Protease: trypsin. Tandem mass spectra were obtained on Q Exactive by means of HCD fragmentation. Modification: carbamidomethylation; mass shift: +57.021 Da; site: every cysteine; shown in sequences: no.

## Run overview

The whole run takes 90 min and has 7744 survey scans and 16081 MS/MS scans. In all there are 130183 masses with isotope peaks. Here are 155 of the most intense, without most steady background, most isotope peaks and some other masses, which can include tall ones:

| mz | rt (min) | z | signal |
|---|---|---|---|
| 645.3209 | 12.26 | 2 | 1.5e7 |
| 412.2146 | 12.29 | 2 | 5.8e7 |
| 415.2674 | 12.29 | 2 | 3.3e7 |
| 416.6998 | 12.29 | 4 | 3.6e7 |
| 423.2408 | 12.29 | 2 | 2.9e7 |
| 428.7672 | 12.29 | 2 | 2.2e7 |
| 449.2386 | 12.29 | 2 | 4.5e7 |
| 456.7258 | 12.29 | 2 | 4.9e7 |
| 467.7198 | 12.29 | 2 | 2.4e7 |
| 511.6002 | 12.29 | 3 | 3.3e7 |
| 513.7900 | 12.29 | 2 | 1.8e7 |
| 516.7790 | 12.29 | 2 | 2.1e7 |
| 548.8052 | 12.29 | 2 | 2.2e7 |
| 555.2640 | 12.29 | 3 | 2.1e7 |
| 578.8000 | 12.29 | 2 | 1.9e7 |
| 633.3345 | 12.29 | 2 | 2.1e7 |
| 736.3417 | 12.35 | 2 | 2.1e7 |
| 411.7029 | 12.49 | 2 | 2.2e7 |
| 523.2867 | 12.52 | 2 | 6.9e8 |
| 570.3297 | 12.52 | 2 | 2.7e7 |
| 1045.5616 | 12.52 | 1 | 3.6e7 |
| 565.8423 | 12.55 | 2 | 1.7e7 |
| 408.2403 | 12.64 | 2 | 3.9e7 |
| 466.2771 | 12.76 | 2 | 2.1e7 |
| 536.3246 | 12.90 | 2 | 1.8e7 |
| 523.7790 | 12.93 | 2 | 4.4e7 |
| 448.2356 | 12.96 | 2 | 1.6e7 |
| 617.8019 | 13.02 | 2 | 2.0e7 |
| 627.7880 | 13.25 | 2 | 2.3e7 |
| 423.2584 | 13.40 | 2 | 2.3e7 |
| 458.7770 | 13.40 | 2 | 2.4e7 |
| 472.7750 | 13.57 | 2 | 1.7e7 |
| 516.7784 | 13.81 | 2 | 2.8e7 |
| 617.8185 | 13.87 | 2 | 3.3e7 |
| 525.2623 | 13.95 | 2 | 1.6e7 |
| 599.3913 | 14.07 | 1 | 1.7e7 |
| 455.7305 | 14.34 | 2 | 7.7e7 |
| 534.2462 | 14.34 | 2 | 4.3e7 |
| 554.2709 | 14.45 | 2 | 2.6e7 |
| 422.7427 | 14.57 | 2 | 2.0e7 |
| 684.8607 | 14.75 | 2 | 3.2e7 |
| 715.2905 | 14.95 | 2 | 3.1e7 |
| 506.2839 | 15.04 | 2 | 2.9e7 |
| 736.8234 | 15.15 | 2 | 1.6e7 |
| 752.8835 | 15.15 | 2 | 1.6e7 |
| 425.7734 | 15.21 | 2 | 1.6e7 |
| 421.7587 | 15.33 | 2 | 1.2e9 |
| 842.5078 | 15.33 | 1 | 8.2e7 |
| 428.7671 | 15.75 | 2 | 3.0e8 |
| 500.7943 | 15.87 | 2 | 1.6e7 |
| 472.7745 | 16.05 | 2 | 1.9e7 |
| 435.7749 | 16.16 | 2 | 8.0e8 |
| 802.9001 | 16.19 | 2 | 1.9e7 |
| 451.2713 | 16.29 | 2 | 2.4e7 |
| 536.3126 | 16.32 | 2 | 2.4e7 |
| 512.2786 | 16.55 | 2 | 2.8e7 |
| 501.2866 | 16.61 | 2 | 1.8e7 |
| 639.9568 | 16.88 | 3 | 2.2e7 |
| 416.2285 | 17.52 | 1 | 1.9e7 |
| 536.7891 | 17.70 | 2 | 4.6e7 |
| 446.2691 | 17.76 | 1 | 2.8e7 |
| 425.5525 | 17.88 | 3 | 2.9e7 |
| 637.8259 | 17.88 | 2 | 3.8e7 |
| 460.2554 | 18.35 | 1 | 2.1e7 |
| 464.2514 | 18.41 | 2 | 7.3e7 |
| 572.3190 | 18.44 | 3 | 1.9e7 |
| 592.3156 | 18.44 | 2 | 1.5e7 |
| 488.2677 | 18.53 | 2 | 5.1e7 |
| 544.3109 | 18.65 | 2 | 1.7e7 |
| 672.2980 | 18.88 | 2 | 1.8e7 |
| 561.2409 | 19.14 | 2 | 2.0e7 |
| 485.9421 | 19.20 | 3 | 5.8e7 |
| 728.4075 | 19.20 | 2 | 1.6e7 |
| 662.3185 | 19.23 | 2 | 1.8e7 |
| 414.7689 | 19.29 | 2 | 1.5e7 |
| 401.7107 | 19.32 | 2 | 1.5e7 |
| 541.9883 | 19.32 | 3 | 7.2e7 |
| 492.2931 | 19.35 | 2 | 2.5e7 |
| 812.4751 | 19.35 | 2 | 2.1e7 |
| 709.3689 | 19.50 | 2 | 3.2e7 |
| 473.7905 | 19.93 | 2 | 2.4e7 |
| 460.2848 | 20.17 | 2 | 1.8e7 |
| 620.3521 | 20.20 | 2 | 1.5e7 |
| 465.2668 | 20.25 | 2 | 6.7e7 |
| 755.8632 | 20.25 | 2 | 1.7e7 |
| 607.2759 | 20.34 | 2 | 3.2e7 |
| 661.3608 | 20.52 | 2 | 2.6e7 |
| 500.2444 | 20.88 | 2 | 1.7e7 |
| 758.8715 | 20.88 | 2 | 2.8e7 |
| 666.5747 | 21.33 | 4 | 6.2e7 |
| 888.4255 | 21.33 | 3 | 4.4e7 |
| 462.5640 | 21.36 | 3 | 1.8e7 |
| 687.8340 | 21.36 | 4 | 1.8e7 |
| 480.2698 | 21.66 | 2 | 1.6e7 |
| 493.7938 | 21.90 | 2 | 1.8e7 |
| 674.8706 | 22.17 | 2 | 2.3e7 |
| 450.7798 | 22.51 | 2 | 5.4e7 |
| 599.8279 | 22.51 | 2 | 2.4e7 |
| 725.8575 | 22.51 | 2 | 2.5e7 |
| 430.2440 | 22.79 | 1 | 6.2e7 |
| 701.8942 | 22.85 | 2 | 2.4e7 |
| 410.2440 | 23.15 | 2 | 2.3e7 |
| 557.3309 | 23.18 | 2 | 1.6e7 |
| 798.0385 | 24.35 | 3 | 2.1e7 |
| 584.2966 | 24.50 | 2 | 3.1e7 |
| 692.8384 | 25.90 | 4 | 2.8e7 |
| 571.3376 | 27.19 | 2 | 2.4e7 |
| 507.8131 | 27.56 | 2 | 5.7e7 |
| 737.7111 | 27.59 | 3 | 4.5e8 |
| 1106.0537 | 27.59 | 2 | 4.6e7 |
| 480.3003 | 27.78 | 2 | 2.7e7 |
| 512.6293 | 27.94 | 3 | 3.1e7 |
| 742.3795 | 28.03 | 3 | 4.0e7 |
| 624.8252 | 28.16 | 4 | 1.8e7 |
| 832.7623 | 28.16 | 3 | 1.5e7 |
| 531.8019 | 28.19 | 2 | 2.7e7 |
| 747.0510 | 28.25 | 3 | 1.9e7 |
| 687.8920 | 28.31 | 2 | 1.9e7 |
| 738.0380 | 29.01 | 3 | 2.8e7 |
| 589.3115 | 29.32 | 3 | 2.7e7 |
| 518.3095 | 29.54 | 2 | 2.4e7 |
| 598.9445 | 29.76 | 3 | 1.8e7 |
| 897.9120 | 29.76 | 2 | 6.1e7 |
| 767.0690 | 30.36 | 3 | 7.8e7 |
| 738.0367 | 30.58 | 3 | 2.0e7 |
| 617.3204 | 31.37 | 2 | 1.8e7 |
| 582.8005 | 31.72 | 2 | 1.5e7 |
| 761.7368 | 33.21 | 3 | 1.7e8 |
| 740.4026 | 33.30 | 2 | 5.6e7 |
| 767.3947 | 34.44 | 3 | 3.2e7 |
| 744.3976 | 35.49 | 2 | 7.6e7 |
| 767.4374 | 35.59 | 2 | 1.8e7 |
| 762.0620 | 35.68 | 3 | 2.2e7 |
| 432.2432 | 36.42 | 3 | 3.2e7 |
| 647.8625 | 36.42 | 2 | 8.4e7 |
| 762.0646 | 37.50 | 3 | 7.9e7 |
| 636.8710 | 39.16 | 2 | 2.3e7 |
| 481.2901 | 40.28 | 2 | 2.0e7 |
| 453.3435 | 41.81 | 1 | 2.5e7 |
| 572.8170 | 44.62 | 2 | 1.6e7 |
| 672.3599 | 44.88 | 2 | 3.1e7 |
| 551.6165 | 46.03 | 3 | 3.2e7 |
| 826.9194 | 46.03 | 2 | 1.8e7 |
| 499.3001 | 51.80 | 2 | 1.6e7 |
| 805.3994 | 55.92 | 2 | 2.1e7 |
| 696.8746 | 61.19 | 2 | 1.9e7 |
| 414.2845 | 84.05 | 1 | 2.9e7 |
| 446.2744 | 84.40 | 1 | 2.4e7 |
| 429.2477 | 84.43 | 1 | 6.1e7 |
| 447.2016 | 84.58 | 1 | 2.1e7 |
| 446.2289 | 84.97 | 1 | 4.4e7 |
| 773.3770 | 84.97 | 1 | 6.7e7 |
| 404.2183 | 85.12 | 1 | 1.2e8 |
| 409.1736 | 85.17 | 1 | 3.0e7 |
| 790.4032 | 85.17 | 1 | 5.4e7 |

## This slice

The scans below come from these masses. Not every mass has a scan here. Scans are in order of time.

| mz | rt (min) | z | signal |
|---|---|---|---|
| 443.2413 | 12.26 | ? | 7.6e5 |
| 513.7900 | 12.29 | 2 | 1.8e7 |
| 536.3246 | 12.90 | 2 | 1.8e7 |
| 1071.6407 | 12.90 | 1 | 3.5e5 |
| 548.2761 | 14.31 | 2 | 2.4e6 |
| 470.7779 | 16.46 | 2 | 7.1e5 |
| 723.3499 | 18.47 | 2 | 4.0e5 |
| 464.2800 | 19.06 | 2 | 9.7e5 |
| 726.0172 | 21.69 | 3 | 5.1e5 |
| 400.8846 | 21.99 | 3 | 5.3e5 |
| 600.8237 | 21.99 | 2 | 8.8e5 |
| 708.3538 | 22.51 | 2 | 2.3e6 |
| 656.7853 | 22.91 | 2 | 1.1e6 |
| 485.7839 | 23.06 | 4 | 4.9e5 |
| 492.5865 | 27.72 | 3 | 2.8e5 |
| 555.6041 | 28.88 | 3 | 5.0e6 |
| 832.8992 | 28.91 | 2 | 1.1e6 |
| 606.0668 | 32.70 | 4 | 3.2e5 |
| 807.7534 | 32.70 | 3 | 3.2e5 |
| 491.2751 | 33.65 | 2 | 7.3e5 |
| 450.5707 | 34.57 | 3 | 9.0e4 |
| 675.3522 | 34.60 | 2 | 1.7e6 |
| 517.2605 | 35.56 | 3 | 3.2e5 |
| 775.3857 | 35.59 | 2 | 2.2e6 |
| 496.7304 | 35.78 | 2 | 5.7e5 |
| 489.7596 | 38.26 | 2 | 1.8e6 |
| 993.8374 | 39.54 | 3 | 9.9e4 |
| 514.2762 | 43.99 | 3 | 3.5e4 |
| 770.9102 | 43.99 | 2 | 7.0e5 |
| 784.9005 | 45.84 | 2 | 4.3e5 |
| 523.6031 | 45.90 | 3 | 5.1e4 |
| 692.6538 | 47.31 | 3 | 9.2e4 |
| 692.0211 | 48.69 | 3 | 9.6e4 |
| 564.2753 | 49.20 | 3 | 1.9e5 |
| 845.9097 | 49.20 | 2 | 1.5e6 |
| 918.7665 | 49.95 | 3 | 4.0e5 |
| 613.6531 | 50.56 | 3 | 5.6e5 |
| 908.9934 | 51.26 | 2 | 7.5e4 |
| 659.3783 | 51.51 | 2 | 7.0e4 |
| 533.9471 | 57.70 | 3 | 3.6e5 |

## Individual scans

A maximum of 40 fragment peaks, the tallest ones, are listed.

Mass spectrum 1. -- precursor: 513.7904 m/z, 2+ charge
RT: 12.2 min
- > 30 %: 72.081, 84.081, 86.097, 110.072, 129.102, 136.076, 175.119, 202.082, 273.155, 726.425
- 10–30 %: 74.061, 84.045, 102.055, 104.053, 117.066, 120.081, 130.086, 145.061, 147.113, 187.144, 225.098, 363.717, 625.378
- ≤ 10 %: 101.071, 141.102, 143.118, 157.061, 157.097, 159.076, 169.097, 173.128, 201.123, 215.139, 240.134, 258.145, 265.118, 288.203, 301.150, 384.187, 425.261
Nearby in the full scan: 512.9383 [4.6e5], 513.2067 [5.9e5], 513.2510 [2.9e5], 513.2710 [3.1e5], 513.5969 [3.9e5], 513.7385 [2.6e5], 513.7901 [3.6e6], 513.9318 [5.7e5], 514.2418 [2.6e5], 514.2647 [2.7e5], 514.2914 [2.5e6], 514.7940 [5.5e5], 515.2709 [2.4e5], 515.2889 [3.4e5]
Candidate: SGGVTISHLR
Confidence: fairly high, 95%
Close rivals: none in contention
Labelled peaks: 72.081 = V immonium, 74.061 = T immonium, 86.097 = L/I immonium, 110.072 = H immonium, 117.066 = a2, 129.102 = int GV-CO, 145.061 = b2, 157.097 = int GV, 173.128 = int VT-CO, 175.119 = y1, 187.144 = int TI-CO, 201.123 = int VT, 202.082 = b3, 215.139 = int TI, 225.098 = int SH, 240.134 = int GVT-H2O, 258.145 = int GVT, 273.155 = a4, 288.203 = y2, 301.150 = b4, 363.717 = y6++, 384.187 = b5-H2O, 425.261 = y3, 625.378 = y5, 726.425 = y6

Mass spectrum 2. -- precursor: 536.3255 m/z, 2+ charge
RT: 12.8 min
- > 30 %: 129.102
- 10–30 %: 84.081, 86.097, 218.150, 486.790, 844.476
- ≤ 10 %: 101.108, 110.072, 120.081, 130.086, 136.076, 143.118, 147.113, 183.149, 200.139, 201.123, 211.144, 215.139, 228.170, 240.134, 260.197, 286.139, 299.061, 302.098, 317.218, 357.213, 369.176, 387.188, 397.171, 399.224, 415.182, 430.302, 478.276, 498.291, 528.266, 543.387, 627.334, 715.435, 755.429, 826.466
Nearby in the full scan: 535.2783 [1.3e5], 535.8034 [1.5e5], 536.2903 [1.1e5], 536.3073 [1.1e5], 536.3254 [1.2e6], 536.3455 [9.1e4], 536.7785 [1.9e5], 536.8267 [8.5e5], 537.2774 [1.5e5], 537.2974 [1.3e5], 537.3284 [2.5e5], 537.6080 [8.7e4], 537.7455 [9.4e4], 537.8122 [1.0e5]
Candidate: VKEGDILVAK
Confidence: high, 99%
Close rivals: none in contention
Labelled peaks: 84.081 = K-NH3 immonium, 86.097 = L/I immonium, 101.108 = K immonium, 129.102 = y1-H2O, 130.086 = y1-NH3, 147.113 = y1, 200.139 = y2-H2O, 201.123 = y2-NH3, 211.144 = b2-NH3, 218.150 = y2, 228.170 = b2, 286.139 = int GDI, 302.098 = int EGD, 317.218 = y3, 357.213 = b3, 399.224 = int GDIL, 415.182 = int EGDI, 430.302 = y4, 478.276 = y9-NH3++, 486.790 = y9++, 543.387 = y5, 715.435 = y7, 755.429 = b7, 826.466 = y8-H2O, 844.476 = y8

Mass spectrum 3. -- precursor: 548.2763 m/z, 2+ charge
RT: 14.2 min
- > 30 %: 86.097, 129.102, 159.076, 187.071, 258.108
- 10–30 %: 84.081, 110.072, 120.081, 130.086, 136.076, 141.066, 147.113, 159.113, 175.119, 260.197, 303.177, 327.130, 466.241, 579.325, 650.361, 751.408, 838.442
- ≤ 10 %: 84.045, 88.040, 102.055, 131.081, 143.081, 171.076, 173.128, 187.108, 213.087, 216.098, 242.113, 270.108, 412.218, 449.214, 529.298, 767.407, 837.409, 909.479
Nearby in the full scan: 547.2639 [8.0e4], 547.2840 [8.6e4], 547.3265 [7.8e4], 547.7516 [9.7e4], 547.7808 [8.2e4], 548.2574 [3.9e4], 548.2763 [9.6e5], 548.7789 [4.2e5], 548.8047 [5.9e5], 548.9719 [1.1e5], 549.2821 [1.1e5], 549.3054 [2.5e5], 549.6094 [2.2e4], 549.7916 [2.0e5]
Candidate: DAASTAIYGAR
Confidence: high, 99%
Close rivals: none in contention
Labelled peaks: 86.097 = L/I immonium, 88.040 = a1, 136.076 = Y immonium, 143.081 = int AA, 159.076 = a2, 175.119 = y1, 187.071 = b2, 258.108 = b3, 303.177 = y3, 327.130 = b4-H2O, 449.214 = y4-NH3, 466.241 = y4, 579.325 = y5, 650.361 = y6, 751.408 = y7, 838.442 = y8, 909.479 = y9

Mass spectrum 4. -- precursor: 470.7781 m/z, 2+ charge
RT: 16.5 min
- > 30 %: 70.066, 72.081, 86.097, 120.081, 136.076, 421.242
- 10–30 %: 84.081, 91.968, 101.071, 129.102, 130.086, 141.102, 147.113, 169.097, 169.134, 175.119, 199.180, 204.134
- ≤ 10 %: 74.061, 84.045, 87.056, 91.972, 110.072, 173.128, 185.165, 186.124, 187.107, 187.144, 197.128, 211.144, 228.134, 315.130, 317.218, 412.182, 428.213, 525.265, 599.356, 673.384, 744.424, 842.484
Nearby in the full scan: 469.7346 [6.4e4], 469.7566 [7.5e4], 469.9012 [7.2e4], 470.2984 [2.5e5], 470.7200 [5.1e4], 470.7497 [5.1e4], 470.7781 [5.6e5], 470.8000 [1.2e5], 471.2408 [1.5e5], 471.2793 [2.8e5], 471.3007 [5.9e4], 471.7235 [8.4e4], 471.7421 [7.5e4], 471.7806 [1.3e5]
Candidate: APENLVIGK
Confidence: fairly high, 90%
Close rivals: none in contention
Labelled peaks: 70.066 = P immonium, 72.081 = V immonium, 84.045 = E-H2O immonium, 84.081 = K-NH3 immonium, 86.097 = L/I immonium, 87.056 = N immonium, 129.102 = y1-H2O, 130.086 = y1-NH3, 141.102 = a2, 147.113 = y1, 169.097 = b2, 186.124 = y2-H2O, 187.107 = y2-NH3, 204.134 = y2, 228.134 = int NL, 317.218 = y3, 412.182 = b4, 525.265 = b5

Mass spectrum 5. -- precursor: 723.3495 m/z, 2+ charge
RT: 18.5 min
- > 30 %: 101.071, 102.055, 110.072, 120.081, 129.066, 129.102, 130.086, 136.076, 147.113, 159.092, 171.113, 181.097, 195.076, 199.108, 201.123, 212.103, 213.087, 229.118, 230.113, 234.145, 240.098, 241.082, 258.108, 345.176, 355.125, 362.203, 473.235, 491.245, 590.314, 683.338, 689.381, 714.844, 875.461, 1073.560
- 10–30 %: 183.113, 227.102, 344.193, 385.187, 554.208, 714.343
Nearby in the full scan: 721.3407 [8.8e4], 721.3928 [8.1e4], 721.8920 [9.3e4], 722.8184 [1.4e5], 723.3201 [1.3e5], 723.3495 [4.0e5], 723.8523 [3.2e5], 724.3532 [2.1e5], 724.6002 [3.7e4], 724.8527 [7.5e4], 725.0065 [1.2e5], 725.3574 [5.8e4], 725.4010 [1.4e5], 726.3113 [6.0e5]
Candidate: QEDPTWVVEQSK
Confidence: high, 99%
Close rivals: none in contention
Labelled peaks: 101.071 = a1, 102.055 = E immonium, 129.102 = y1-H2O, 130.086 = y1-NH3, 147.113 = y1, 159.092 = W immonium, 171.113 = int PT-CO, 181.097 = int PT-H2O, 199.108 = int PT, 201.123 = int VE-CO, 213.087 = int DP, 229.118 = int VE, 230.113 = a2, 234.145 = y2, 240.098 = b2-H2O, 241.082 = b2-NH3, 258.108 = b2, 344.193 = y3-H2O, 345.176 = y3-NH3, 355.125 = b3-H2O, 362.203 = y3, 385.187 = int PTW, 473.235 = y4-H2O, 491.245 = y4, 554.208 = b5-NH3, 590.314 = y5, 689.381 = y6, 714.343 = prec-H2O++, 714.844 = prec-H2O++ 13C, 875.461 = y7, 1073.560 = y9

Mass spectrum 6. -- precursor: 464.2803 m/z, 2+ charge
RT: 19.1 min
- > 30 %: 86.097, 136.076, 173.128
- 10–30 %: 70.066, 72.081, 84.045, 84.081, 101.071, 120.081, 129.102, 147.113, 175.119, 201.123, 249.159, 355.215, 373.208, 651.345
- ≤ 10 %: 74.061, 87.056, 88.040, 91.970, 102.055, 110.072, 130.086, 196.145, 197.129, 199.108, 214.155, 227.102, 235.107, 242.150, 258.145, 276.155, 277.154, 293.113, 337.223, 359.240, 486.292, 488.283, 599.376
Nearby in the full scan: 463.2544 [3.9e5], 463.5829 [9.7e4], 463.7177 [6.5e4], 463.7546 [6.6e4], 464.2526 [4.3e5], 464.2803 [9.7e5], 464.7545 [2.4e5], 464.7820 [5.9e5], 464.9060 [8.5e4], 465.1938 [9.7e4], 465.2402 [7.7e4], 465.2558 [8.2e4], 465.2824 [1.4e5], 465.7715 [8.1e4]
Candidate: SLQILPEK
Confidence: high, 98%
Close rivals: none in contention
Labelled peaks: 70.066 = P immonium, 84.045 = E-H2O immonium, 84.081 = K-NH3 immonium, 86.097 = L/I immonium, 101.071 = Q immonium, 102.055 = E immonium, 129.102 = y1-H2O, 130.086 = y1-NH3, 147.113 = y1, 173.128 = a2, 199.108 = int PE-CO, 201.123 = b2, 214.155 = int LQ-CO, 227.102 = int PE, 242.150 = int LQ, 258.145 = y2-H2O, 276.155 = y2, 355.215 = y6-H2O++, 373.208 = y3, 486.292 = y4, 599.376 = y5

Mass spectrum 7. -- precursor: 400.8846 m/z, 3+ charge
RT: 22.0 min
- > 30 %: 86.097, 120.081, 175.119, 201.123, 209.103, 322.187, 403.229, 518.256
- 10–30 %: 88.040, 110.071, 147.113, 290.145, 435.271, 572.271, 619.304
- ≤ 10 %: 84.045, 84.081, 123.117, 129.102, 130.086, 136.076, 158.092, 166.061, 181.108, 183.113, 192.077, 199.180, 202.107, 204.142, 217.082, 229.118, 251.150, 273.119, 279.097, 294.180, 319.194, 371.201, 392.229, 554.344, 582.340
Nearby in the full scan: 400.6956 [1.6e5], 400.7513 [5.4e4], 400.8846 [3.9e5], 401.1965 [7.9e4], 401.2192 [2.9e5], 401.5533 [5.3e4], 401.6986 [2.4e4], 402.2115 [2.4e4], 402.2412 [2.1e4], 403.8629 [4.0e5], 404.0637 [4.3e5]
Candidate: AHLLFTDLDR
Confidence: fairly high, 95%
Close rivals: none in contention
Labelled peaks: 86.097 = L/I immonium, 88.040 = D immonium, 110.071 = H immonium, 120.081 = F immonium, 158.092 = y1-NH3, 175.119 = y1, 181.108 = a2, 201.123 = int DL-CO, 209.103 = b2, 217.082 = int TD, 229.118 = int DL, 251.150 = int HL, 273.119 = y2-NH3, 290.145 = y2, 322.187 = b3, 403.229 = y3, 435.271 = b4, 518.256 = y4, 554.344 = a5, 582.340 = b5, 619.304 = y5

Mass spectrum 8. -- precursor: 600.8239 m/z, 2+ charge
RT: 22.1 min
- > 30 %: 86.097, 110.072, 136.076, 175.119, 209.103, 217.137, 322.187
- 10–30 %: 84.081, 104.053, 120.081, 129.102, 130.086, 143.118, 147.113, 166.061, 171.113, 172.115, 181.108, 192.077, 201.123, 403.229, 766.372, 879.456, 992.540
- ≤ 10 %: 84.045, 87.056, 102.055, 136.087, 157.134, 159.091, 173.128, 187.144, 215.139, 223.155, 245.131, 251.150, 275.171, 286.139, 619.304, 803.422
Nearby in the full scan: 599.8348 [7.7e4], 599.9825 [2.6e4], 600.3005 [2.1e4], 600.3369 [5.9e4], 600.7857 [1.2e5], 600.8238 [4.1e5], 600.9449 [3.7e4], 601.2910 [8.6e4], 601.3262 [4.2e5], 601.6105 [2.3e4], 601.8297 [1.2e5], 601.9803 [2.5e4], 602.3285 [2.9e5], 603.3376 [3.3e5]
The same neutral mass as scan 7, at another charge and at about the same time. Shared peaks include scan 7's b2, b3, y1, y3 and y5.
Candidate: AHLLFTDLDR
Confidence: fairly high, 95%
Close rivals: none in contention
Labelled peaks: 86.097 = L/I immonium, 110.072 = H immonium, 120.081 = F immonium, 175.119 = y1, 181.108 = a2, 209.103 = b2, 223.155 = int HL-CO, 251.150 = int HL, 322.187 = b3, 403.229 = y3, 619.304 = y5, 766.372 = y6, 879.456 = y7, 992.540 = y8

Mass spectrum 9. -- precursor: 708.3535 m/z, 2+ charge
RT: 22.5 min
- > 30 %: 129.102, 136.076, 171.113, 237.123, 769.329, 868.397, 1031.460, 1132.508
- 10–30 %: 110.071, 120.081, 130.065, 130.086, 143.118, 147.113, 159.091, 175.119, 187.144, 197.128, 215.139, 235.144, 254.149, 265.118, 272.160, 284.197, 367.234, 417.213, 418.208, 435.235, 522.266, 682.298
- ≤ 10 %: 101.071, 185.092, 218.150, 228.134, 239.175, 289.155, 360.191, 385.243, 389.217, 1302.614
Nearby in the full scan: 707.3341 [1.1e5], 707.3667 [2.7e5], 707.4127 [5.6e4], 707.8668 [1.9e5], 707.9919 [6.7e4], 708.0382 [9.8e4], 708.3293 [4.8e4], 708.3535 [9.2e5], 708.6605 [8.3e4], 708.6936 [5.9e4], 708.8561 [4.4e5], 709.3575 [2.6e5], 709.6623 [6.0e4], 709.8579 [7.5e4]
Candidate: IGLTYVSCSPYR
Confidence: high, 99%
Close rivals: none in contention
Labelled peaks: 136.076 = Y immonium, 143.118 = a2, 171.113 = b2, 175.119 = y1, 185.092 = int SP, 187.144 = int LT-CO, 197.128 = int LT-H2O, 215.139 = int LT, 237.123 = int TY-CO, 254.149 = int GLT-H2O, 265.118 = int TY, 272.160 = int GLT, 284.197 = b3, 367.234 = b4-H2O, 385.243 = b4, 418.208 = y3-NH3, 435.235 = y3, 522.266 = y4, 682.298 = y5, 769.329 = y6, 868.397 = y7, 1031.460 = y8, 1132.508 = y9, 1302.614 = y11

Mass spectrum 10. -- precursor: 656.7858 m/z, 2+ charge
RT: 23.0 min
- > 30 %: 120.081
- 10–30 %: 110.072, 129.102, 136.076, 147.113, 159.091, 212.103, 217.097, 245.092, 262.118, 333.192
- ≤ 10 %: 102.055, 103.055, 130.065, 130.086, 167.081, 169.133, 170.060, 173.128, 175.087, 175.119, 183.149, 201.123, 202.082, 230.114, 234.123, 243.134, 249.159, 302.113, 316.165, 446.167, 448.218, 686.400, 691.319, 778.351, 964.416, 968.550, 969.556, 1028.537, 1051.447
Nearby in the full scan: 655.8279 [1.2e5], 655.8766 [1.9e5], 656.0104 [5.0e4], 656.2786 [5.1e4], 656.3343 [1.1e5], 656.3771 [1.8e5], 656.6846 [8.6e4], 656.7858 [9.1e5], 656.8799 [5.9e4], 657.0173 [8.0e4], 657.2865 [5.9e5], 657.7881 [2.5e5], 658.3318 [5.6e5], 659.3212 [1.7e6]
Candidate: FNSGESGWDWK
Confidence: high, 99%
Close rivals: none in contention
Labelled peaks: 102.055 = E immonium, 120.081 = F immonium, 129.102 = y1-H2O, 130.086 = y1-NH3, 147.113 = y1, 159.091 = W immonium, 202.082 = int NS, 234.123 = a2, 245.092 = b2-NH3, 262.118 = b2, 302.113 = int WD, 316.165 = y2-NH3, 333.192 = y2, 446.167 = int SGWD, 448.218 = y3, 691.319 = y5, 778.351 = y6, 964.416 = y8, 1051.447 = y9

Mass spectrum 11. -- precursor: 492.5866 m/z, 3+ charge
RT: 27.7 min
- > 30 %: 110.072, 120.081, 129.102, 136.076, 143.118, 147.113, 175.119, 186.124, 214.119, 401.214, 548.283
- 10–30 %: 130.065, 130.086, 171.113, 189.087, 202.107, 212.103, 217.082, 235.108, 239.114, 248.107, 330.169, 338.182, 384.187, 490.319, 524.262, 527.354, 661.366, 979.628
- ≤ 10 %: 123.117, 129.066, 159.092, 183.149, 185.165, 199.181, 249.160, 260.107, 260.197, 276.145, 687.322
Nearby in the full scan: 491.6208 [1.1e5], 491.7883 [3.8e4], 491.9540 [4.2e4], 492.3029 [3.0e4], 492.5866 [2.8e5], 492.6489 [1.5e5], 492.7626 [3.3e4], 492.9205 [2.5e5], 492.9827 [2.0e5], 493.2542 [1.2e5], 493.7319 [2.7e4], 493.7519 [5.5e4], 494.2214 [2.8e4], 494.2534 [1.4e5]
Candidate: HTVWYQIFPER
Confidence: high, 99%
Close rivals: none in contention
Labelled peaks: 110.072 = H immonium, 120.081 = F immonium, 136.076 = Y immonium, 159.092 = W immonium, 175.119 = y1, 239.114 = b2, 338.182 = b3, 384.187 = y3-NH3, 401.214 = y3, 524.262 = b4, 548.283 = y4, 661.366 = y5, 687.322 = b5

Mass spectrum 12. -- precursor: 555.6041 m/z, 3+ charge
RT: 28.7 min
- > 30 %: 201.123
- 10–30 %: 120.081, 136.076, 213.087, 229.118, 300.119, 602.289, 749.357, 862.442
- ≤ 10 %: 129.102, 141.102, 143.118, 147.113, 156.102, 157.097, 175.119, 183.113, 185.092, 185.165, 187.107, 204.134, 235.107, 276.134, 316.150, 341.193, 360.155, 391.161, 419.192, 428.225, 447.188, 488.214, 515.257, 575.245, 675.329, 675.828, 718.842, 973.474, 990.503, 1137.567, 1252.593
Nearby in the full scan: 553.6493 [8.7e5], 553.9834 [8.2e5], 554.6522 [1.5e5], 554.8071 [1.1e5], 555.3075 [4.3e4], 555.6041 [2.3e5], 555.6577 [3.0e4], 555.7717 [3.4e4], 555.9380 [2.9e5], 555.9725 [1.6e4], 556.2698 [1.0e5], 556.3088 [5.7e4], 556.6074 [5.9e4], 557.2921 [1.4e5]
Candidate: DISPDFQLFSSSHGK
Confidence: high, 99%
Close rivals: none in contention
Labelled peaks: 120.081 = F immonium, 129.102 = y1-H2O, 147.113 = y1, 157.097 = int SP-CO, 185.092 = int SP, 187.107 = y2-NH3, 201.123 = a2, 204.134 = y2, 213.087 = int PD, 229.118 = b2, 235.107 = int FS, 276.134 = int FQ, 300.119 = int SPD, 316.150 = b3, 341.193 = y3, 360.155 = int PDF, 391.161 = int DFQ, 428.225 = y4, 447.188 = int SPDF, 488.214 = int PDFQ, 515.257 = y5, 602.289 = y6, 675.329 = y12++, 675.828 = y12++ 13C, 718.842 = y13++, 749.357 = y7, 862.442 = y8, 973.474 = y9-NH3, 990.503 = y9, 1137.567 = y10, 1252.593 = y11

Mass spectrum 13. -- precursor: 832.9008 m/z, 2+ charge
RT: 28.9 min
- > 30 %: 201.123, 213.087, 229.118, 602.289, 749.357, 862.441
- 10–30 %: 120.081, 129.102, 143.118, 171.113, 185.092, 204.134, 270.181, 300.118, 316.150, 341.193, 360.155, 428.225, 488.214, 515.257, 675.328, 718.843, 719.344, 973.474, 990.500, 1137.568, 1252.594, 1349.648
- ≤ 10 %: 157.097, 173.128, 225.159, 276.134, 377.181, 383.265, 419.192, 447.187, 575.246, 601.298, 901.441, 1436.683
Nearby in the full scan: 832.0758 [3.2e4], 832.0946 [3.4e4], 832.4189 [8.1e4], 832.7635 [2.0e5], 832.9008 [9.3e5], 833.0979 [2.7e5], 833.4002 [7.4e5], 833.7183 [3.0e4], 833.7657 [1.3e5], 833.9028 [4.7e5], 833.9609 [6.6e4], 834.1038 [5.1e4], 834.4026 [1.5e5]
The same neutral mass as scan 12, in a different charge state and at about the same time. The peaks in common include scan 12's y6, y7, y8, y9, y10, y11, y12++ and y13++.
Candidate: DISPDFQLFSSSHGK
Confidence: high, 99%
Close rivals: none in contention
Labelled peaks: 120.081 = F immonium, 129.102 = y1-H2O, 157.097 = int SP-CO, 185.092 = int SP, 201.123 = a2, 204.134 = y2, 213.087 = int PD, 229.118 = b2, 276.134 = int FQ, 300.118 = int SPD, 316.150 = b3, 341.193 = y3, 360.155 = int PDF, 428.225 = y4, 447.187 = int SPDF, 488.214 = int PDFQ, 515.257 = y5, 601.298 = int PDFQL, 602.289 = y6, 675.328 = y12++, 718.843 = y13++, 719.344 = y13++ 13C, 749.357 = y7, 862.441 = y8, 973.474 = y9-NH3, 990.500 = y9, 1137.568 = y10, 1252.594 = y11, 1349.648 = y12, 1436.683 = y13

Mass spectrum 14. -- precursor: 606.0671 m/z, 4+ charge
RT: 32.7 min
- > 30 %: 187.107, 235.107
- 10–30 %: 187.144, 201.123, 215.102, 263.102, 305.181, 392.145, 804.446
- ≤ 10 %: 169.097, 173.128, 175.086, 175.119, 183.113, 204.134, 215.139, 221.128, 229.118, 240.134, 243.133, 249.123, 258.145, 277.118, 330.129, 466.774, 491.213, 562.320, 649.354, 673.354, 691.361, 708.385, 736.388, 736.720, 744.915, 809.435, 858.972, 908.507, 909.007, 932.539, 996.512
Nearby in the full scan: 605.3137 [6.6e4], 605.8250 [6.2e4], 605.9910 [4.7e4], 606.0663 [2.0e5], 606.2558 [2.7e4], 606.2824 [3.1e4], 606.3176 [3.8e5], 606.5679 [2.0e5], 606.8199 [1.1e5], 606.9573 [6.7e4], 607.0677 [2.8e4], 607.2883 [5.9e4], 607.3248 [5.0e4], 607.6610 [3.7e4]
Candidate: DVDFEVVEKDEAIKIETGVTGK
Confidence: high, 99%
Close rivals: none in contention
Labelled peaks: 173.128 = int VT-CO, 183.113 = int VT-H2O, 187.107 = a2, 201.123 = int VT, 204.134 = y2, 215.102 = b2, 215.139 = int IE-CO, 229.118 = int EV, 235.107 = int DF-CO, 240.134 = int EK-H2O, 243.133 = int IE, 249.123 = int FE-CO, 258.145 = int EK, 263.102 = int DF, 277.118 = int FE, 305.181 = y3, 330.129 = b3, 392.145 = int DFE, 466.774 = y9++, 491.213 = int VDFE, 562.320 = y6, 673.354 = y7-H2O, 691.361 = y7, 736.388 = y20+++, 736.720 = y20+++ 13C, 744.915 = y14++, 804.446 = y8, 809.435 = y15++, 858.972 = y16++, 908.507 = y17++, 909.007 = y17++ 13C, 932.539 = y9

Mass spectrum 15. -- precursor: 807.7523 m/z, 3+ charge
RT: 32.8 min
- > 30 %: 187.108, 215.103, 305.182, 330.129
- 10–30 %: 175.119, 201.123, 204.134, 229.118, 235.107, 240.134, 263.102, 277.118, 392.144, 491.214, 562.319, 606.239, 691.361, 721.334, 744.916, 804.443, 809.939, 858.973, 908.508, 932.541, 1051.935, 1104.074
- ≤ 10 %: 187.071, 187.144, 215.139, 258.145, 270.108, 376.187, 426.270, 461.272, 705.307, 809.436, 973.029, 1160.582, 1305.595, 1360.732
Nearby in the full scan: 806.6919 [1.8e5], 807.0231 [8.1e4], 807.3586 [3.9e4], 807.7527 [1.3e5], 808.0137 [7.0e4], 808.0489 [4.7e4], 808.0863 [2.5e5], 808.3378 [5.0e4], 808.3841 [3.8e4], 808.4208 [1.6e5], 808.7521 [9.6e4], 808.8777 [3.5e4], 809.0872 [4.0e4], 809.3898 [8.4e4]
The same neutral mass as scan 14, at another charge and at about the same time. The peaks in common include that scan's y6, y7, y8, y9, y14++, y15++, y16++ and y17++.
Candidate: DVDFEVVEKDEAIKIETGVTGK
Confidence: high, 99%
Close rivals: none in contention
Labelled peaks: 187.108 = a2, 201.123 = int VT, 204.134 = y2, 215.103 = b2, 229.118 = int EV, 235.107 = int DF-CO, 240.134 = int EK-H2O, 258.145 = int EK, 263.102 = int DF, 277.118 = int FE, 305.182 = y3, 330.129 = b3, 376.187 = int FEV, 392.144 = int DFE, 461.272 = y5, 491.214 = int VDFE, 562.319 = y6, 606.239 = b5, 691.361 = y7, 705.307 = b6, 744.916 = y14++, 804.443 = y8, 809.436 = y15++, 858.973 = y16++, 908.508 = y17++, 932.541 = y9, 973.029 = y18++, 1104.074 = y20++, 1305.595 = b11, 1360.732 = y13

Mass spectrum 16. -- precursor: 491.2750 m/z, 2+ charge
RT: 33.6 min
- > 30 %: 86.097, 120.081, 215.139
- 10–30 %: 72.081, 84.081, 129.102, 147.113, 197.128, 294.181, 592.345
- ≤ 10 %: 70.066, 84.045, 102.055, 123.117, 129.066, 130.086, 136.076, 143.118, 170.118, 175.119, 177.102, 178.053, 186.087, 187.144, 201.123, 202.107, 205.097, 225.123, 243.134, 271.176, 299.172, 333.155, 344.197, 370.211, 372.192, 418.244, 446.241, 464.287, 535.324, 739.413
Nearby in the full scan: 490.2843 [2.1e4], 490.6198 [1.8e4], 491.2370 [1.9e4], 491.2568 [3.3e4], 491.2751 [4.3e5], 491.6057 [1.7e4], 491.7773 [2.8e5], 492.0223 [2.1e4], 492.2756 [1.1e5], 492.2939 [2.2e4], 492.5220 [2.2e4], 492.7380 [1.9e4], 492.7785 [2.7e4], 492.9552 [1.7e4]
Candidate: EIFGAGLFK
Confidence: high, 99%
Close rivals: none in contention
Labelled peaks: 84.045 = E-H2O immonium, 84.081 = K-NH3 immonium, 86.097 = L/I immonium, 102.055 = a1, 120.081 = F immonium, 129.066 = int GA, 129.102 = y1-H2O, 130.086 = y1-NH3, 147.113 = y1, 177.102 = int FG-CO, 186.087 = int GAG, 205.097 = int FG, 215.139 = a2, 225.123 = b2-H2O, 243.134 = b2, 294.181 = y2, 299.172 = int GAGL, 333.155 = int FGAG, 370.211 = y7++, 372.192 = b3-H2O, 464.287 = y4, 535.324 = y5, 592.345 = y6, 739.413 = y7

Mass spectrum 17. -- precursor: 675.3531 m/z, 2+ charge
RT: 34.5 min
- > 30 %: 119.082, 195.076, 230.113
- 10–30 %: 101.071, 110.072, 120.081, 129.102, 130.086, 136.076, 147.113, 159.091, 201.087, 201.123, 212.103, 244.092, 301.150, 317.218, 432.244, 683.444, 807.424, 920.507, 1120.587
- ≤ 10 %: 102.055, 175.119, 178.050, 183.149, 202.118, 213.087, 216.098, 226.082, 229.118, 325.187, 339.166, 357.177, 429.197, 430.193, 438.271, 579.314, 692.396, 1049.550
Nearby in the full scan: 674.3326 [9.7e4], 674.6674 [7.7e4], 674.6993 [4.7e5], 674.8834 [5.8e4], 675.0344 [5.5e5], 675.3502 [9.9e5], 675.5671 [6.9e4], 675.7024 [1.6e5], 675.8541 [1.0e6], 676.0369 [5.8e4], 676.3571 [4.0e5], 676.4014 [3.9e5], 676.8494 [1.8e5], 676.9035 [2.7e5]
Candidate: TQAEIDLFDGIK
Confidence: high, 99%
Close rivals: none in contention
Labelled peaks: 101.071 = Q immonium, 102.055 = E immonium, 120.081 = F immonium, 129.102 = y1-H2O, 130.086 = y1-NH3, 147.113 = y1, 201.087 = int AE, 201.123 = int ID-CO, 202.118 = a2, 212.103 = b2-H2O, 213.087 = b2-NH3, 229.118 = int ID, 230.113 = b2, 301.150 = b3, 317.218 = y3, 429.197 = int AEID, 430.193 = b4, 432.244 = y4, 579.314 = y5, 692.396 = y6, 807.424 = y7, 920.507 = y8, 1049.550 = y9, 1120.587 = y10

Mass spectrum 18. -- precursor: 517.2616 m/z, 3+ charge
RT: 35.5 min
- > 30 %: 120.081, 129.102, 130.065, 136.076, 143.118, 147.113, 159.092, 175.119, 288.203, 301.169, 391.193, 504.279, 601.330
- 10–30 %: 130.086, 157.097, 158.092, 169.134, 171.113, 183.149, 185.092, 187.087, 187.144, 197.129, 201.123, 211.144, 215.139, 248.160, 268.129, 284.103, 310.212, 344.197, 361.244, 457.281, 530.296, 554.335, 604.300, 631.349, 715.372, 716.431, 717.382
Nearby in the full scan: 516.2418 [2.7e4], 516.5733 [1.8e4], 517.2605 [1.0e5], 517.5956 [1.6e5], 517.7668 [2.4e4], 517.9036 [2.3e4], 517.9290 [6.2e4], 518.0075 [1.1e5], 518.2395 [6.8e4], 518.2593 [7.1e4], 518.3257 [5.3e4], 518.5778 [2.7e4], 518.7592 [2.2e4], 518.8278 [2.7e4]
Candidate: SPTSYLWNPLSER
Confidence: high, 99%
Close rivals: none in contention
Labelled peaks: 136.076 = Y immonium, 157.097 = a2, 158.092 = y1-NH3, 159.092 = W immonium, 175.119 = y1, 183.149 = int PL-CO, 185.092 = b2, 201.123 = int LS, 211.144 = int PL, 268.129 = b3-H2O, 301.169 = y5++, 391.193 = y3, 504.279 = y4, 601.330 = y5, 715.372 = y6

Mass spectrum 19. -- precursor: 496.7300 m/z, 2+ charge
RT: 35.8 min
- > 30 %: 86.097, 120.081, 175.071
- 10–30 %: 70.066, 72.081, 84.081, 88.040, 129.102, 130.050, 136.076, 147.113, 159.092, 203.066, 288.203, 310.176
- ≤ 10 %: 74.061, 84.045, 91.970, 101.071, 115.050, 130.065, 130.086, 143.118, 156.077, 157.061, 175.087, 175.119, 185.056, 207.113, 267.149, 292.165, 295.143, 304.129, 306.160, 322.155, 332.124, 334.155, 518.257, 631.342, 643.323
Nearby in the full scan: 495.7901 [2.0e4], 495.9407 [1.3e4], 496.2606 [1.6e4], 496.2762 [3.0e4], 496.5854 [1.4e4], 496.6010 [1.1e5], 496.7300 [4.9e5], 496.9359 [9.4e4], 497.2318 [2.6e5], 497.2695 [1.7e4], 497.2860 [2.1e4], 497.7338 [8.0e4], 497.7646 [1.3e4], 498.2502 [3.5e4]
Candidate: DSFFWYK
Confidence: medium, 75%
Close rivals: none in contention
Labelled peaks: 84.081 = K-NH3 immonium, 88.040 = a1, 120.081 = F immonium, 129.102 = y1-H2O, 130.086 = y1-NH3, 136.076 = Y immonium, 147.113 = y1, 159.092 = W immonium, 175.071 = a2, 185.056 = b2-H2O, 203.066 = b2, 267.149 = int FF-CO, 292.165 = y2-H2O, 295.143 = int FF, 306.160 = int FW-CO, 310.176 = y2, 332.124 = b3-H2O, 334.155 = int FW, 643.323 = y4

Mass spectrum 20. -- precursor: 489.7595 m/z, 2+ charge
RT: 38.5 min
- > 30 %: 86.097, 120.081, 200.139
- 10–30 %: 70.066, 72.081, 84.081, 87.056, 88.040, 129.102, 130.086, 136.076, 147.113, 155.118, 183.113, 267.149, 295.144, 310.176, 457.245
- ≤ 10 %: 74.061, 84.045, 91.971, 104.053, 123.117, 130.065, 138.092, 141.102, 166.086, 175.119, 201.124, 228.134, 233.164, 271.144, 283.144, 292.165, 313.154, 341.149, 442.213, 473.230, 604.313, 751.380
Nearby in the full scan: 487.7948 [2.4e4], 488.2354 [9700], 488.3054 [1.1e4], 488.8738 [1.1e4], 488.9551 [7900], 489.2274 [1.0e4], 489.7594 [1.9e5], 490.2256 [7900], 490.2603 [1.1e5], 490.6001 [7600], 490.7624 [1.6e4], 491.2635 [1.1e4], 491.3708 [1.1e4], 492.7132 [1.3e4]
Candidate: NLFFFYK
Confidence: high, 99%
Close rivals: none in contention
Labelled peaks: 84.081 = K-NH3 immonium, 86.097 = L/I immonium, 87.056 = a1, 120.081 = F immonium, 129.102 = y1-H2O, 130.086 = y1-NH3, 136.076 = Y immonium, 147.113 = y1, 200.139 = a2, 228.134 = b2, 267.149 = int FF-CO, 292.165 = y2-H2O, 295.144 = int FF, 310.176 = y2, 442.213 = int FFF, 457.245 = y3, 604.313 = y4, 751.380 = y5

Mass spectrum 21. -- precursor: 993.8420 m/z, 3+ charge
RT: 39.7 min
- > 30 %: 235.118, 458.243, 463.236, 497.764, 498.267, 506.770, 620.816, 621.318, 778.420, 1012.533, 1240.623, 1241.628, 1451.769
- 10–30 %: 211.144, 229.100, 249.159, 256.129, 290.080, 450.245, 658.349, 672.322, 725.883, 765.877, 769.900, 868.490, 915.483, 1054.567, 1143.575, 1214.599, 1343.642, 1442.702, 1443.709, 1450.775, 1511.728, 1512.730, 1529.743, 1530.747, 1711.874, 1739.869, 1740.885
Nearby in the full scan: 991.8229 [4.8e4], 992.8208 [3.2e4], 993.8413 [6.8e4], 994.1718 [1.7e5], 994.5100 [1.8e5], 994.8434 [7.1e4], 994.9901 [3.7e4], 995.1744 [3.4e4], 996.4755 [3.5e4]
Candidate: ATTDIRPIWCEVSPLPMPHGSAIFQR
Confidence: high, 99%
Close rivals: none in contention
Labelled peaks: 211.144 = int PI, 229.100 = int PM, 235.118 = int PH, 256.129 = b3-H2O, 290.080 = int CE, 450.245 = y3, 458.243 = y8++, 497.764 = y9-H2O++, 498.267 = y9-H2O++ 13C, 506.770 = y9++, 620.816 = y11++, 621.318 = y11++ 13C, 658.349 = b6, 672.322 = b11++, 725.883 = y13++, 778.420 = y7, 868.490 = b8, 915.483 = y8, 1012.533 = y9, 1054.567 = b9, 1143.575 = y10, 1214.599 = b10, 1240.623 = y11, 1241.628 = y11 13C, 1343.642 = b11, 1442.702 = b12, 1443.709 = b12 13C, 1450.775 = y13, 1451.769 = y13 13C, 1511.728 = b13-H2O, 1512.730 = b13-NH3, 1529.743 = b13, 1530.747 = b13 13C, 1711.874 = a15, 1739.869 = b15, 1740.885 = b15 13C

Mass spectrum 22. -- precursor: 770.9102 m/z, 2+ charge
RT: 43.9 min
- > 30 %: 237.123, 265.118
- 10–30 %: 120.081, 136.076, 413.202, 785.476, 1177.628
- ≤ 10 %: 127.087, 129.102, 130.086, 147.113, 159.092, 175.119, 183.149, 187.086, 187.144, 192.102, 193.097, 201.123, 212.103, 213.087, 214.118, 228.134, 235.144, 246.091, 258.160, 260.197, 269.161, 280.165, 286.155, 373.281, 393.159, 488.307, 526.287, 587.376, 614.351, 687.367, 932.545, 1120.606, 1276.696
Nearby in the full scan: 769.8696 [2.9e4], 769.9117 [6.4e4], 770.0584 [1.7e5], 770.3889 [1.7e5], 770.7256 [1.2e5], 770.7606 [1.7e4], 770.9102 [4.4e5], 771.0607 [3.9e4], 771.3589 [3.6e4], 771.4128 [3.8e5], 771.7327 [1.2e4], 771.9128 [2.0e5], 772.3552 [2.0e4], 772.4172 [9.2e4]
Candidate: TYVGGMFPTVDILK
Confidence: high, 99%
Close rivals: none in contention
Labelled peaks: 120.081 = F immonium, 129.102 = y1-H2O, 130.086 = y1-NH3, 136.076 = Y immonium, 147.113 = y1, 201.123 = int TV, 214.118 = int VGG, 237.123 = a2, 246.091 = int GGM, 260.197 = y2, 265.118 = b2, 373.281 = y3, 393.159 = int GGMF, 413.202 = int PTVD, 488.307 = y4, 526.287 = int PTVDI, 587.376 = y5, 785.476 = y7, 932.545 = y8, 1120.606 = y10, 1177.628 = y11, 1276.696 = y12

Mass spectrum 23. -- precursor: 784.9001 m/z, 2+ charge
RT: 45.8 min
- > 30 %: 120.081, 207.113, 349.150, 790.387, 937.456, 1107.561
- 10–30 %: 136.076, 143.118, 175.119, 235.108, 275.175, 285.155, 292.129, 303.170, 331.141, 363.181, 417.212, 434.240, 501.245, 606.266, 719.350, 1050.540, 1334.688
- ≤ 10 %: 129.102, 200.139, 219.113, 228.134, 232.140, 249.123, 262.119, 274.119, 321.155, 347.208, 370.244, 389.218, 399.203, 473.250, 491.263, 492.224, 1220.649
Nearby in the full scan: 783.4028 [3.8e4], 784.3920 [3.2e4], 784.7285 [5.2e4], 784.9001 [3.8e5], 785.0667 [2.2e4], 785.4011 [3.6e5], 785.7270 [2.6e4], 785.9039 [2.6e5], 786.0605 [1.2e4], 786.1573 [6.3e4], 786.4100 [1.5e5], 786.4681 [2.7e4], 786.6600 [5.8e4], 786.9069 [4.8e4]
Candidate: SFGGIGIFAINEMGR
Confidence: high, 99%
Close rivals: none in contention
Labelled peaks: 120.081 = F immonium, 175.119 = y1, 200.139 = int IN-CO, 207.113 = a2, 219.113 = int FA, 228.134 = int IN, 232.140 = y2, 235.108 = b2, 262.119 = int FGG, 274.119 = b3-H2O, 285.155 = int GGIG, 292.129 = b3, 321.155 = a4, 331.141 = b4-H2O, 349.150 = b4, 363.181 = y3, 389.218 = int GIFA, 492.224 = y4, 501.245 = b6-H2O, 606.266 = y5, 719.350 = y6, 790.387 = y7, 937.456 = y8, 1050.540 = y9, 1107.561 = y10, 1220.649 = y11, 1334.688 = y13

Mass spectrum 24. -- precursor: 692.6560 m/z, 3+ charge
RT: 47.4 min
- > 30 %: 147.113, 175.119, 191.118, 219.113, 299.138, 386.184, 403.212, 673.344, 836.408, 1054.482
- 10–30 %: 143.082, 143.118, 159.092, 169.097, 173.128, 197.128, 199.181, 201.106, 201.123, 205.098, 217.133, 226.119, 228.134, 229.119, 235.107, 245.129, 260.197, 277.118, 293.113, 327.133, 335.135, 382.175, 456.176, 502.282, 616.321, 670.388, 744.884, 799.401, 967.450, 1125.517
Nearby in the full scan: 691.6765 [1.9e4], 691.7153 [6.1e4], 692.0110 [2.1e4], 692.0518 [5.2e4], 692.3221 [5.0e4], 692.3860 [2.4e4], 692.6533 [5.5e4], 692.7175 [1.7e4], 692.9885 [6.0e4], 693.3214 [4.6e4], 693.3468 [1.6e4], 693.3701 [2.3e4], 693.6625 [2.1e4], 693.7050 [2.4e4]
Candidate: AFYYYELASMYGNVPMR picked at isotope +1
Confidence: high, 99%
Close rivals: none in contention
Labelled peaks: 175.119 = y1, 191.118 = a2, 197.128 = int VP, 219.113 = b2, 293.113 = int YE, 299.138 = int YY-CO, 327.133 = int YY, 335.135 = int YGN, 382.175 = b3, 386.184 = y3-NH3, 403.212 = y3, 456.176 = int YYE, 502.282 = y4, 616.321 = y5, 673.344 = y6, 836.408 = y7, 967.450 = y8, 1054.482 = y9, 1125.517 = y10

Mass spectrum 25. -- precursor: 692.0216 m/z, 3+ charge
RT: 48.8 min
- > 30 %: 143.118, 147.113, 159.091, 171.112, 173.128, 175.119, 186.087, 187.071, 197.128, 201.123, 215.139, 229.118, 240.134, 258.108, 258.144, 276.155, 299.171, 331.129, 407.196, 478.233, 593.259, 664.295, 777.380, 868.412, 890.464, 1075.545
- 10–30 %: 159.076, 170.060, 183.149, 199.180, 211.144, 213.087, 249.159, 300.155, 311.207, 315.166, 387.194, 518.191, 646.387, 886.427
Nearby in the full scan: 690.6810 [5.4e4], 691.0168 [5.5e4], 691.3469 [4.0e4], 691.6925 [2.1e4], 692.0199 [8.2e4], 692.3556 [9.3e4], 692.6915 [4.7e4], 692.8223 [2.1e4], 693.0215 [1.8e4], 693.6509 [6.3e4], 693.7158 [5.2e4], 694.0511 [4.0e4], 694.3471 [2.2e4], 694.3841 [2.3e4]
Candidate: none found

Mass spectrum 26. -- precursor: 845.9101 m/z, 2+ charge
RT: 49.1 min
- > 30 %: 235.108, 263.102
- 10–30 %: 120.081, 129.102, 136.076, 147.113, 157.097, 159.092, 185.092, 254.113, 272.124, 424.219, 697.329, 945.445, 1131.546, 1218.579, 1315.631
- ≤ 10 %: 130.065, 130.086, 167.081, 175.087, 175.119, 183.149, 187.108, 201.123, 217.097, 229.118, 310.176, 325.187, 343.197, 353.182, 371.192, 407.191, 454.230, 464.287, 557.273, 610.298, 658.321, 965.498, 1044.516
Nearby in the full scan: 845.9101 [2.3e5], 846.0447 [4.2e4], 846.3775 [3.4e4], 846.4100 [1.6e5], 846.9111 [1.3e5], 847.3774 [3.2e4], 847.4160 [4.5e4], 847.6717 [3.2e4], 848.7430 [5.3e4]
Candidate: DFLPSSVTFSWNYK
Confidence: high, 99%
Close rivals: none in contention
Labelled peaks: 120.081 = F immonium, 129.102 = y1-H2O, 130.086 = y1-NH3, 136.076 = Y immonium, 147.113 = y1, 157.097 = int PS-CO, 159.092 = W immonium, 167.081 = int PS-H2O, 185.092 = int PS, 187.108 = int SV, 201.123 = int VT, 235.108 = a2, 254.113 = int PSS-H2O, 263.102 = b2, 272.124 = int PSS, 310.176 = y2, 371.192 = int PSSV, 407.191 = y3-NH3, 424.219 = y3, 557.273 = y9-H2O++, 610.298 = y4, 658.321 = y11++, 697.329 = y5, 945.445 = y7, 1044.516 = y8, 1131.546 = y9, 1218.579 = y10, 1315.631 = y11

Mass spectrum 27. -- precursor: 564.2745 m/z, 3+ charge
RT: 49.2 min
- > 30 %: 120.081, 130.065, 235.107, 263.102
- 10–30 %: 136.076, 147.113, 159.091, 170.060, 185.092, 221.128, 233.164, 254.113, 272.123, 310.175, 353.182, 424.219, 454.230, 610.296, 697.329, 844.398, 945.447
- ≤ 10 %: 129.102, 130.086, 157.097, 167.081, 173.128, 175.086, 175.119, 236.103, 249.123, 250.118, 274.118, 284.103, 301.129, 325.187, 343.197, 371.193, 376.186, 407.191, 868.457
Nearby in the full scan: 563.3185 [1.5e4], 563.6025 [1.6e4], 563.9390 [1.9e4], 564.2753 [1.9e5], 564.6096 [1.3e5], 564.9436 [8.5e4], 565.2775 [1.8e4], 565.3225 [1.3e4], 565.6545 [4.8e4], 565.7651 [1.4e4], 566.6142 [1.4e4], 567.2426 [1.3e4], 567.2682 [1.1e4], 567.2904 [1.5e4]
The same neutral mass as scan 26, in a different charge state and at about the same time. Recurring here: that scan's b2, y1, y2, y3, y4, y5 and y7.
Candidate: DFLPSSVTFSWNYK
Confidence: high, 99%
Close rivals: none in contention
Labelled peaks: 120.081 = F immonium, 129.102 = y1-H2O, 130.086 = y1-NH3, 136.076 = Y immonium, 147.113 = y1, 157.097 = int PS-CO, 159.091 = W immonium, 167.081 = int PS-H2O, 185.092 = int PS, 221.128 = int TF-CO, 235.107 = a2, 249.123 = int TF, 254.113 = int PSS-H2O, 263.102 = b2, 272.123 = int PSS, 274.118 = int SW, 301.129 = int WN, 310.175 = y2, 371.193 = int PSSV, 376.186 = b3, 407.191 = y3-NH3, 424.219 = y3, 610.296 = y4, 697.329 = y5, 844.398 = y6, 945.447 = y7

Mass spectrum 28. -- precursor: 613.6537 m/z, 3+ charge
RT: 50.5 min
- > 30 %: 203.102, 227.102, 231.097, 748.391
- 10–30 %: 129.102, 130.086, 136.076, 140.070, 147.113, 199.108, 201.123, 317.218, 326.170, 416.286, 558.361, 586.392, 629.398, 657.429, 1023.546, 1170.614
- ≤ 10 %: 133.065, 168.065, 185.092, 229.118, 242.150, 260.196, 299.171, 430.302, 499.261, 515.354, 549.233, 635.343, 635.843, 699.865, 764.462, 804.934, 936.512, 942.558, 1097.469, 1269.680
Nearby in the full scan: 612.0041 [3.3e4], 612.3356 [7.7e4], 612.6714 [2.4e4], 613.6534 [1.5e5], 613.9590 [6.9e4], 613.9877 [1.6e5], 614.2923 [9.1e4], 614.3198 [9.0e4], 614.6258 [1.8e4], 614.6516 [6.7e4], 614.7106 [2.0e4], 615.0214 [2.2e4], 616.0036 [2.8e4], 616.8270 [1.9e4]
Candidate: TEIPEVFSGDIAGAIGLK, carrying a sodium ion in place of a proton (+21.982 Da) at an undetermined site
Confidence: fairly high, 90%
Close rivals: none in contention
Labelled peaks: 129.102 = y1-H2O, 130.086 = y1-NH3, 147.113 = y1, 199.108 = int PE-CO, 201.123 = int EV-CO, 203.102 = a2, 227.102 = int PE, 229.118 = int EV, 231.097 = b2, 242.150 = int IAG, 260.196 = y2, 299.171 = int GAIG, 317.218 = y3, 326.170 = b3-H2O, 430.302 = y4, 499.261 = y15+++, 558.361 = y6, 629.398 = y7, 635.343 = y13++, 635.843 = y13++ 13C, 699.865 = y14++, 748.391 = y15++, 804.934 = y16++, 936.512 = y10, 1023.546 = y11, 1097.469 = b10, 1170.614 = y12, 1269.680 = y13

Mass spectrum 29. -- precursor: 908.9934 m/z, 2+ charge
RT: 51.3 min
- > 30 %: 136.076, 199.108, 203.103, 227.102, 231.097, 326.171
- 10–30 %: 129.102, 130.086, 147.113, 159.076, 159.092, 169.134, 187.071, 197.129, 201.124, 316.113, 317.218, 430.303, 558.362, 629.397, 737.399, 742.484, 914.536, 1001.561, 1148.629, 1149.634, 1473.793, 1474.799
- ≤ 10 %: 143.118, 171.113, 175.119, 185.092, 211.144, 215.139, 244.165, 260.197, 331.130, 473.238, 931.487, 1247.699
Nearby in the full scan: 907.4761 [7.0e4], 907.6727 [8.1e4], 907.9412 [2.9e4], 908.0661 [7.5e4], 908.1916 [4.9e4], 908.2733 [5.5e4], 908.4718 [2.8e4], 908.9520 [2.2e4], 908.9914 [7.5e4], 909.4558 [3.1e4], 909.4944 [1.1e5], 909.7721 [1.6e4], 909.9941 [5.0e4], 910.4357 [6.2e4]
Against scan 28, this peptide measures about 21.97 Da lighter. Recurring here: scan 28's b2, y1, y2, y3, y4, y6 and y7. Shifted by that mass, divided by the ion's charge: that scan's y10 to 914.536, y11 to 1001.561, y12 to 1148.629, y13 to 1247.699, y15++ to 737.399.
Candidate: TEIPEVFSGDIAGAIGLK
Confidence: high, 99%
Close rivals: none in contention
Labelled peaks: 129.102 = y1-H2O, 130.086 = y1-NH3, 143.118 = int IG-CO, 147.113 = y1, 171.113 = int IG, 199.108 = int PE-CO, 203.103 = a2, 211.144 = int IP, 227.102 = int PE, 231.097 = b2, 260.197 = y2, 317.218 = y3, 326.171 = b3-H2O, 430.303 = y4, 473.238 = int PEVF, 558.362 = y6, 629.397 = y7, 737.399 = y15++, 742.484 = y8, 914.536 = y10, 1001.561 = y11, 1148.629 = y12, 1149.634 = y12 13C, 1247.699 = y13, 1473.793 = y15, 1474.799 = y15 13C

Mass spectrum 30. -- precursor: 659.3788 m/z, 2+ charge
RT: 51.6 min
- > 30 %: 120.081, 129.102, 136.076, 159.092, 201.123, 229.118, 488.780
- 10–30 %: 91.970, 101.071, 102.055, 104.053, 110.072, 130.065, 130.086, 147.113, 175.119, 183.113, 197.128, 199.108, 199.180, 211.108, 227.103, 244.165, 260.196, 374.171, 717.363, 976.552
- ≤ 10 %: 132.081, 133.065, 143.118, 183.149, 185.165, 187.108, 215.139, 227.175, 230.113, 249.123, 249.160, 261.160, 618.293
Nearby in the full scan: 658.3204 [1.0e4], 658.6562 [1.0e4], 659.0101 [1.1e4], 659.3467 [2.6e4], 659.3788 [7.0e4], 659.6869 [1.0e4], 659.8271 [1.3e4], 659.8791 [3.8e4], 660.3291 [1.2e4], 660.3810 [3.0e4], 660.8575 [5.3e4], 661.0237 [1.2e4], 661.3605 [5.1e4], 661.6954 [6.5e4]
Candidate: EVIPEFLMVLK
Confidence: fairly high, 90%
Close rivals: none in contention
Labelled peaks: 102.055 = a1, 104.053 = M immonium, 120.081 = F immonium, 129.102 = y1-H2O, 130.086 = y1-NH3, 147.113 = y1, 199.108 = int PE-CO, 201.123 = a2, 211.108 = b2-H2O, 227.103 = int PE, 229.118 = b2, 260.196 = y2, 261.160 = int FL, 374.171 = int PEF, 488.780 = y8++, 618.293 = int PEFLM, 717.363 = int PEFLMV, 976.552 = y8

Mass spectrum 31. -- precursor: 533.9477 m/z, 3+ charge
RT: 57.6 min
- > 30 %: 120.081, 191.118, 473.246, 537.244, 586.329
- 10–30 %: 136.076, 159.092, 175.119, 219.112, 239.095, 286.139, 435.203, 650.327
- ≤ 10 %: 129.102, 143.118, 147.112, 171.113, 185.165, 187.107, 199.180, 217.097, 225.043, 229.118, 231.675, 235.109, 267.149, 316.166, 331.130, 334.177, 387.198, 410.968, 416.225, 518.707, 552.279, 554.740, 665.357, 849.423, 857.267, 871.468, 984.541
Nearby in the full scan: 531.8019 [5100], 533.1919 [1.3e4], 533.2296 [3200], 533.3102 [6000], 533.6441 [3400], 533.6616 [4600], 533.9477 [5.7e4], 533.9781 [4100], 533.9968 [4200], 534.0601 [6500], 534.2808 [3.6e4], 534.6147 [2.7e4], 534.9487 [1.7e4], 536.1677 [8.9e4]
Candidate: no reliable match

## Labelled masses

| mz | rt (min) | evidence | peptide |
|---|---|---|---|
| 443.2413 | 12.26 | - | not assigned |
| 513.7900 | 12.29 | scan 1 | SGGVTISHLR |
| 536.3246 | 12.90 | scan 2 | VKEGDILVAK |
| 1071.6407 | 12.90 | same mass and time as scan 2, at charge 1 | VKEGDILVAK |
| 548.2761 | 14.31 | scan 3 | DAASTAIYGAR |
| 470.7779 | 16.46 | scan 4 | APENLVIGK |
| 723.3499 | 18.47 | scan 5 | QEDPTWVVEQSK |
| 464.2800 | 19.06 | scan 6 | SLQILPEK |
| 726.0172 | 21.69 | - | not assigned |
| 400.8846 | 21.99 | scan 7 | AHLLFTDLDR |
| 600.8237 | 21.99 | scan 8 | AHLLFTDLDR |
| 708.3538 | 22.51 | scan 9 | IGLTYVSCSPYR |
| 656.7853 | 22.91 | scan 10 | FNSGESGWDWK |
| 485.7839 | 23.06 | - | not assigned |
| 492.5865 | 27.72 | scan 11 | HTVWYQIFPER |
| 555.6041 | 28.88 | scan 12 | DISPDFQLFSSSHGK |
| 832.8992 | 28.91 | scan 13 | DISPDFQLFSSSHGK |
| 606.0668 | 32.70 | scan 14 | DVDFEVVEKDEAIKIETGVTGK |
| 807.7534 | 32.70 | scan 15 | DVDFEVVEKDEAIKIETGVTGK |
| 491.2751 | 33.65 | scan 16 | EIFGAGLFK |
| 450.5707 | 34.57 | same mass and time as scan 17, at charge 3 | TQAEIDLFDGIK |
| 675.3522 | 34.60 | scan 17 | TQAEIDLFDGIK |
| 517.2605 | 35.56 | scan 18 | SPTSYLWNPLSER |
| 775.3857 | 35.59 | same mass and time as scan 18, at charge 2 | SPTSYLWNPLSER |
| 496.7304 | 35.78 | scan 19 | DSFFWYK (uncertain) |
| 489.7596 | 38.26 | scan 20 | NLFFFYK |
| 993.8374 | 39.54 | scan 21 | ATTDIRPIWCEVSPLPMPHGSAIFQR |
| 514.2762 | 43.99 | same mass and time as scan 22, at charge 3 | TYVGGMFPTVDILK |
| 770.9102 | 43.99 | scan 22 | TYVGGMFPTVDILK |
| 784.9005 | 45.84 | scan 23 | SFGGIGIFAINEMGR |
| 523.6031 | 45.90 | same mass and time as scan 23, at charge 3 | SFGGIGIFAINEMGR |
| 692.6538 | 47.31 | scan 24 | AFYYYELASMYGNVPMR picked at isotope +1 |
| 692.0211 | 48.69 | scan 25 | not assigned |
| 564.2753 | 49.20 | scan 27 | DFLPSSVTFSWNYK |
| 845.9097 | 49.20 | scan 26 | DFLPSSVTFSWNYK |
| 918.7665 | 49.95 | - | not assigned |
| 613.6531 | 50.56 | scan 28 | TEIPEVFSGDIAGAIGLK + a sodium ion in place of a proton (+21.982 Da) (site open) |
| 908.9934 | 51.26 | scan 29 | TEIPEVFSGDIAGAIGLK |
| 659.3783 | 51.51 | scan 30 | EVIPEFLMVLK |
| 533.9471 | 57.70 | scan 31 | not assigned |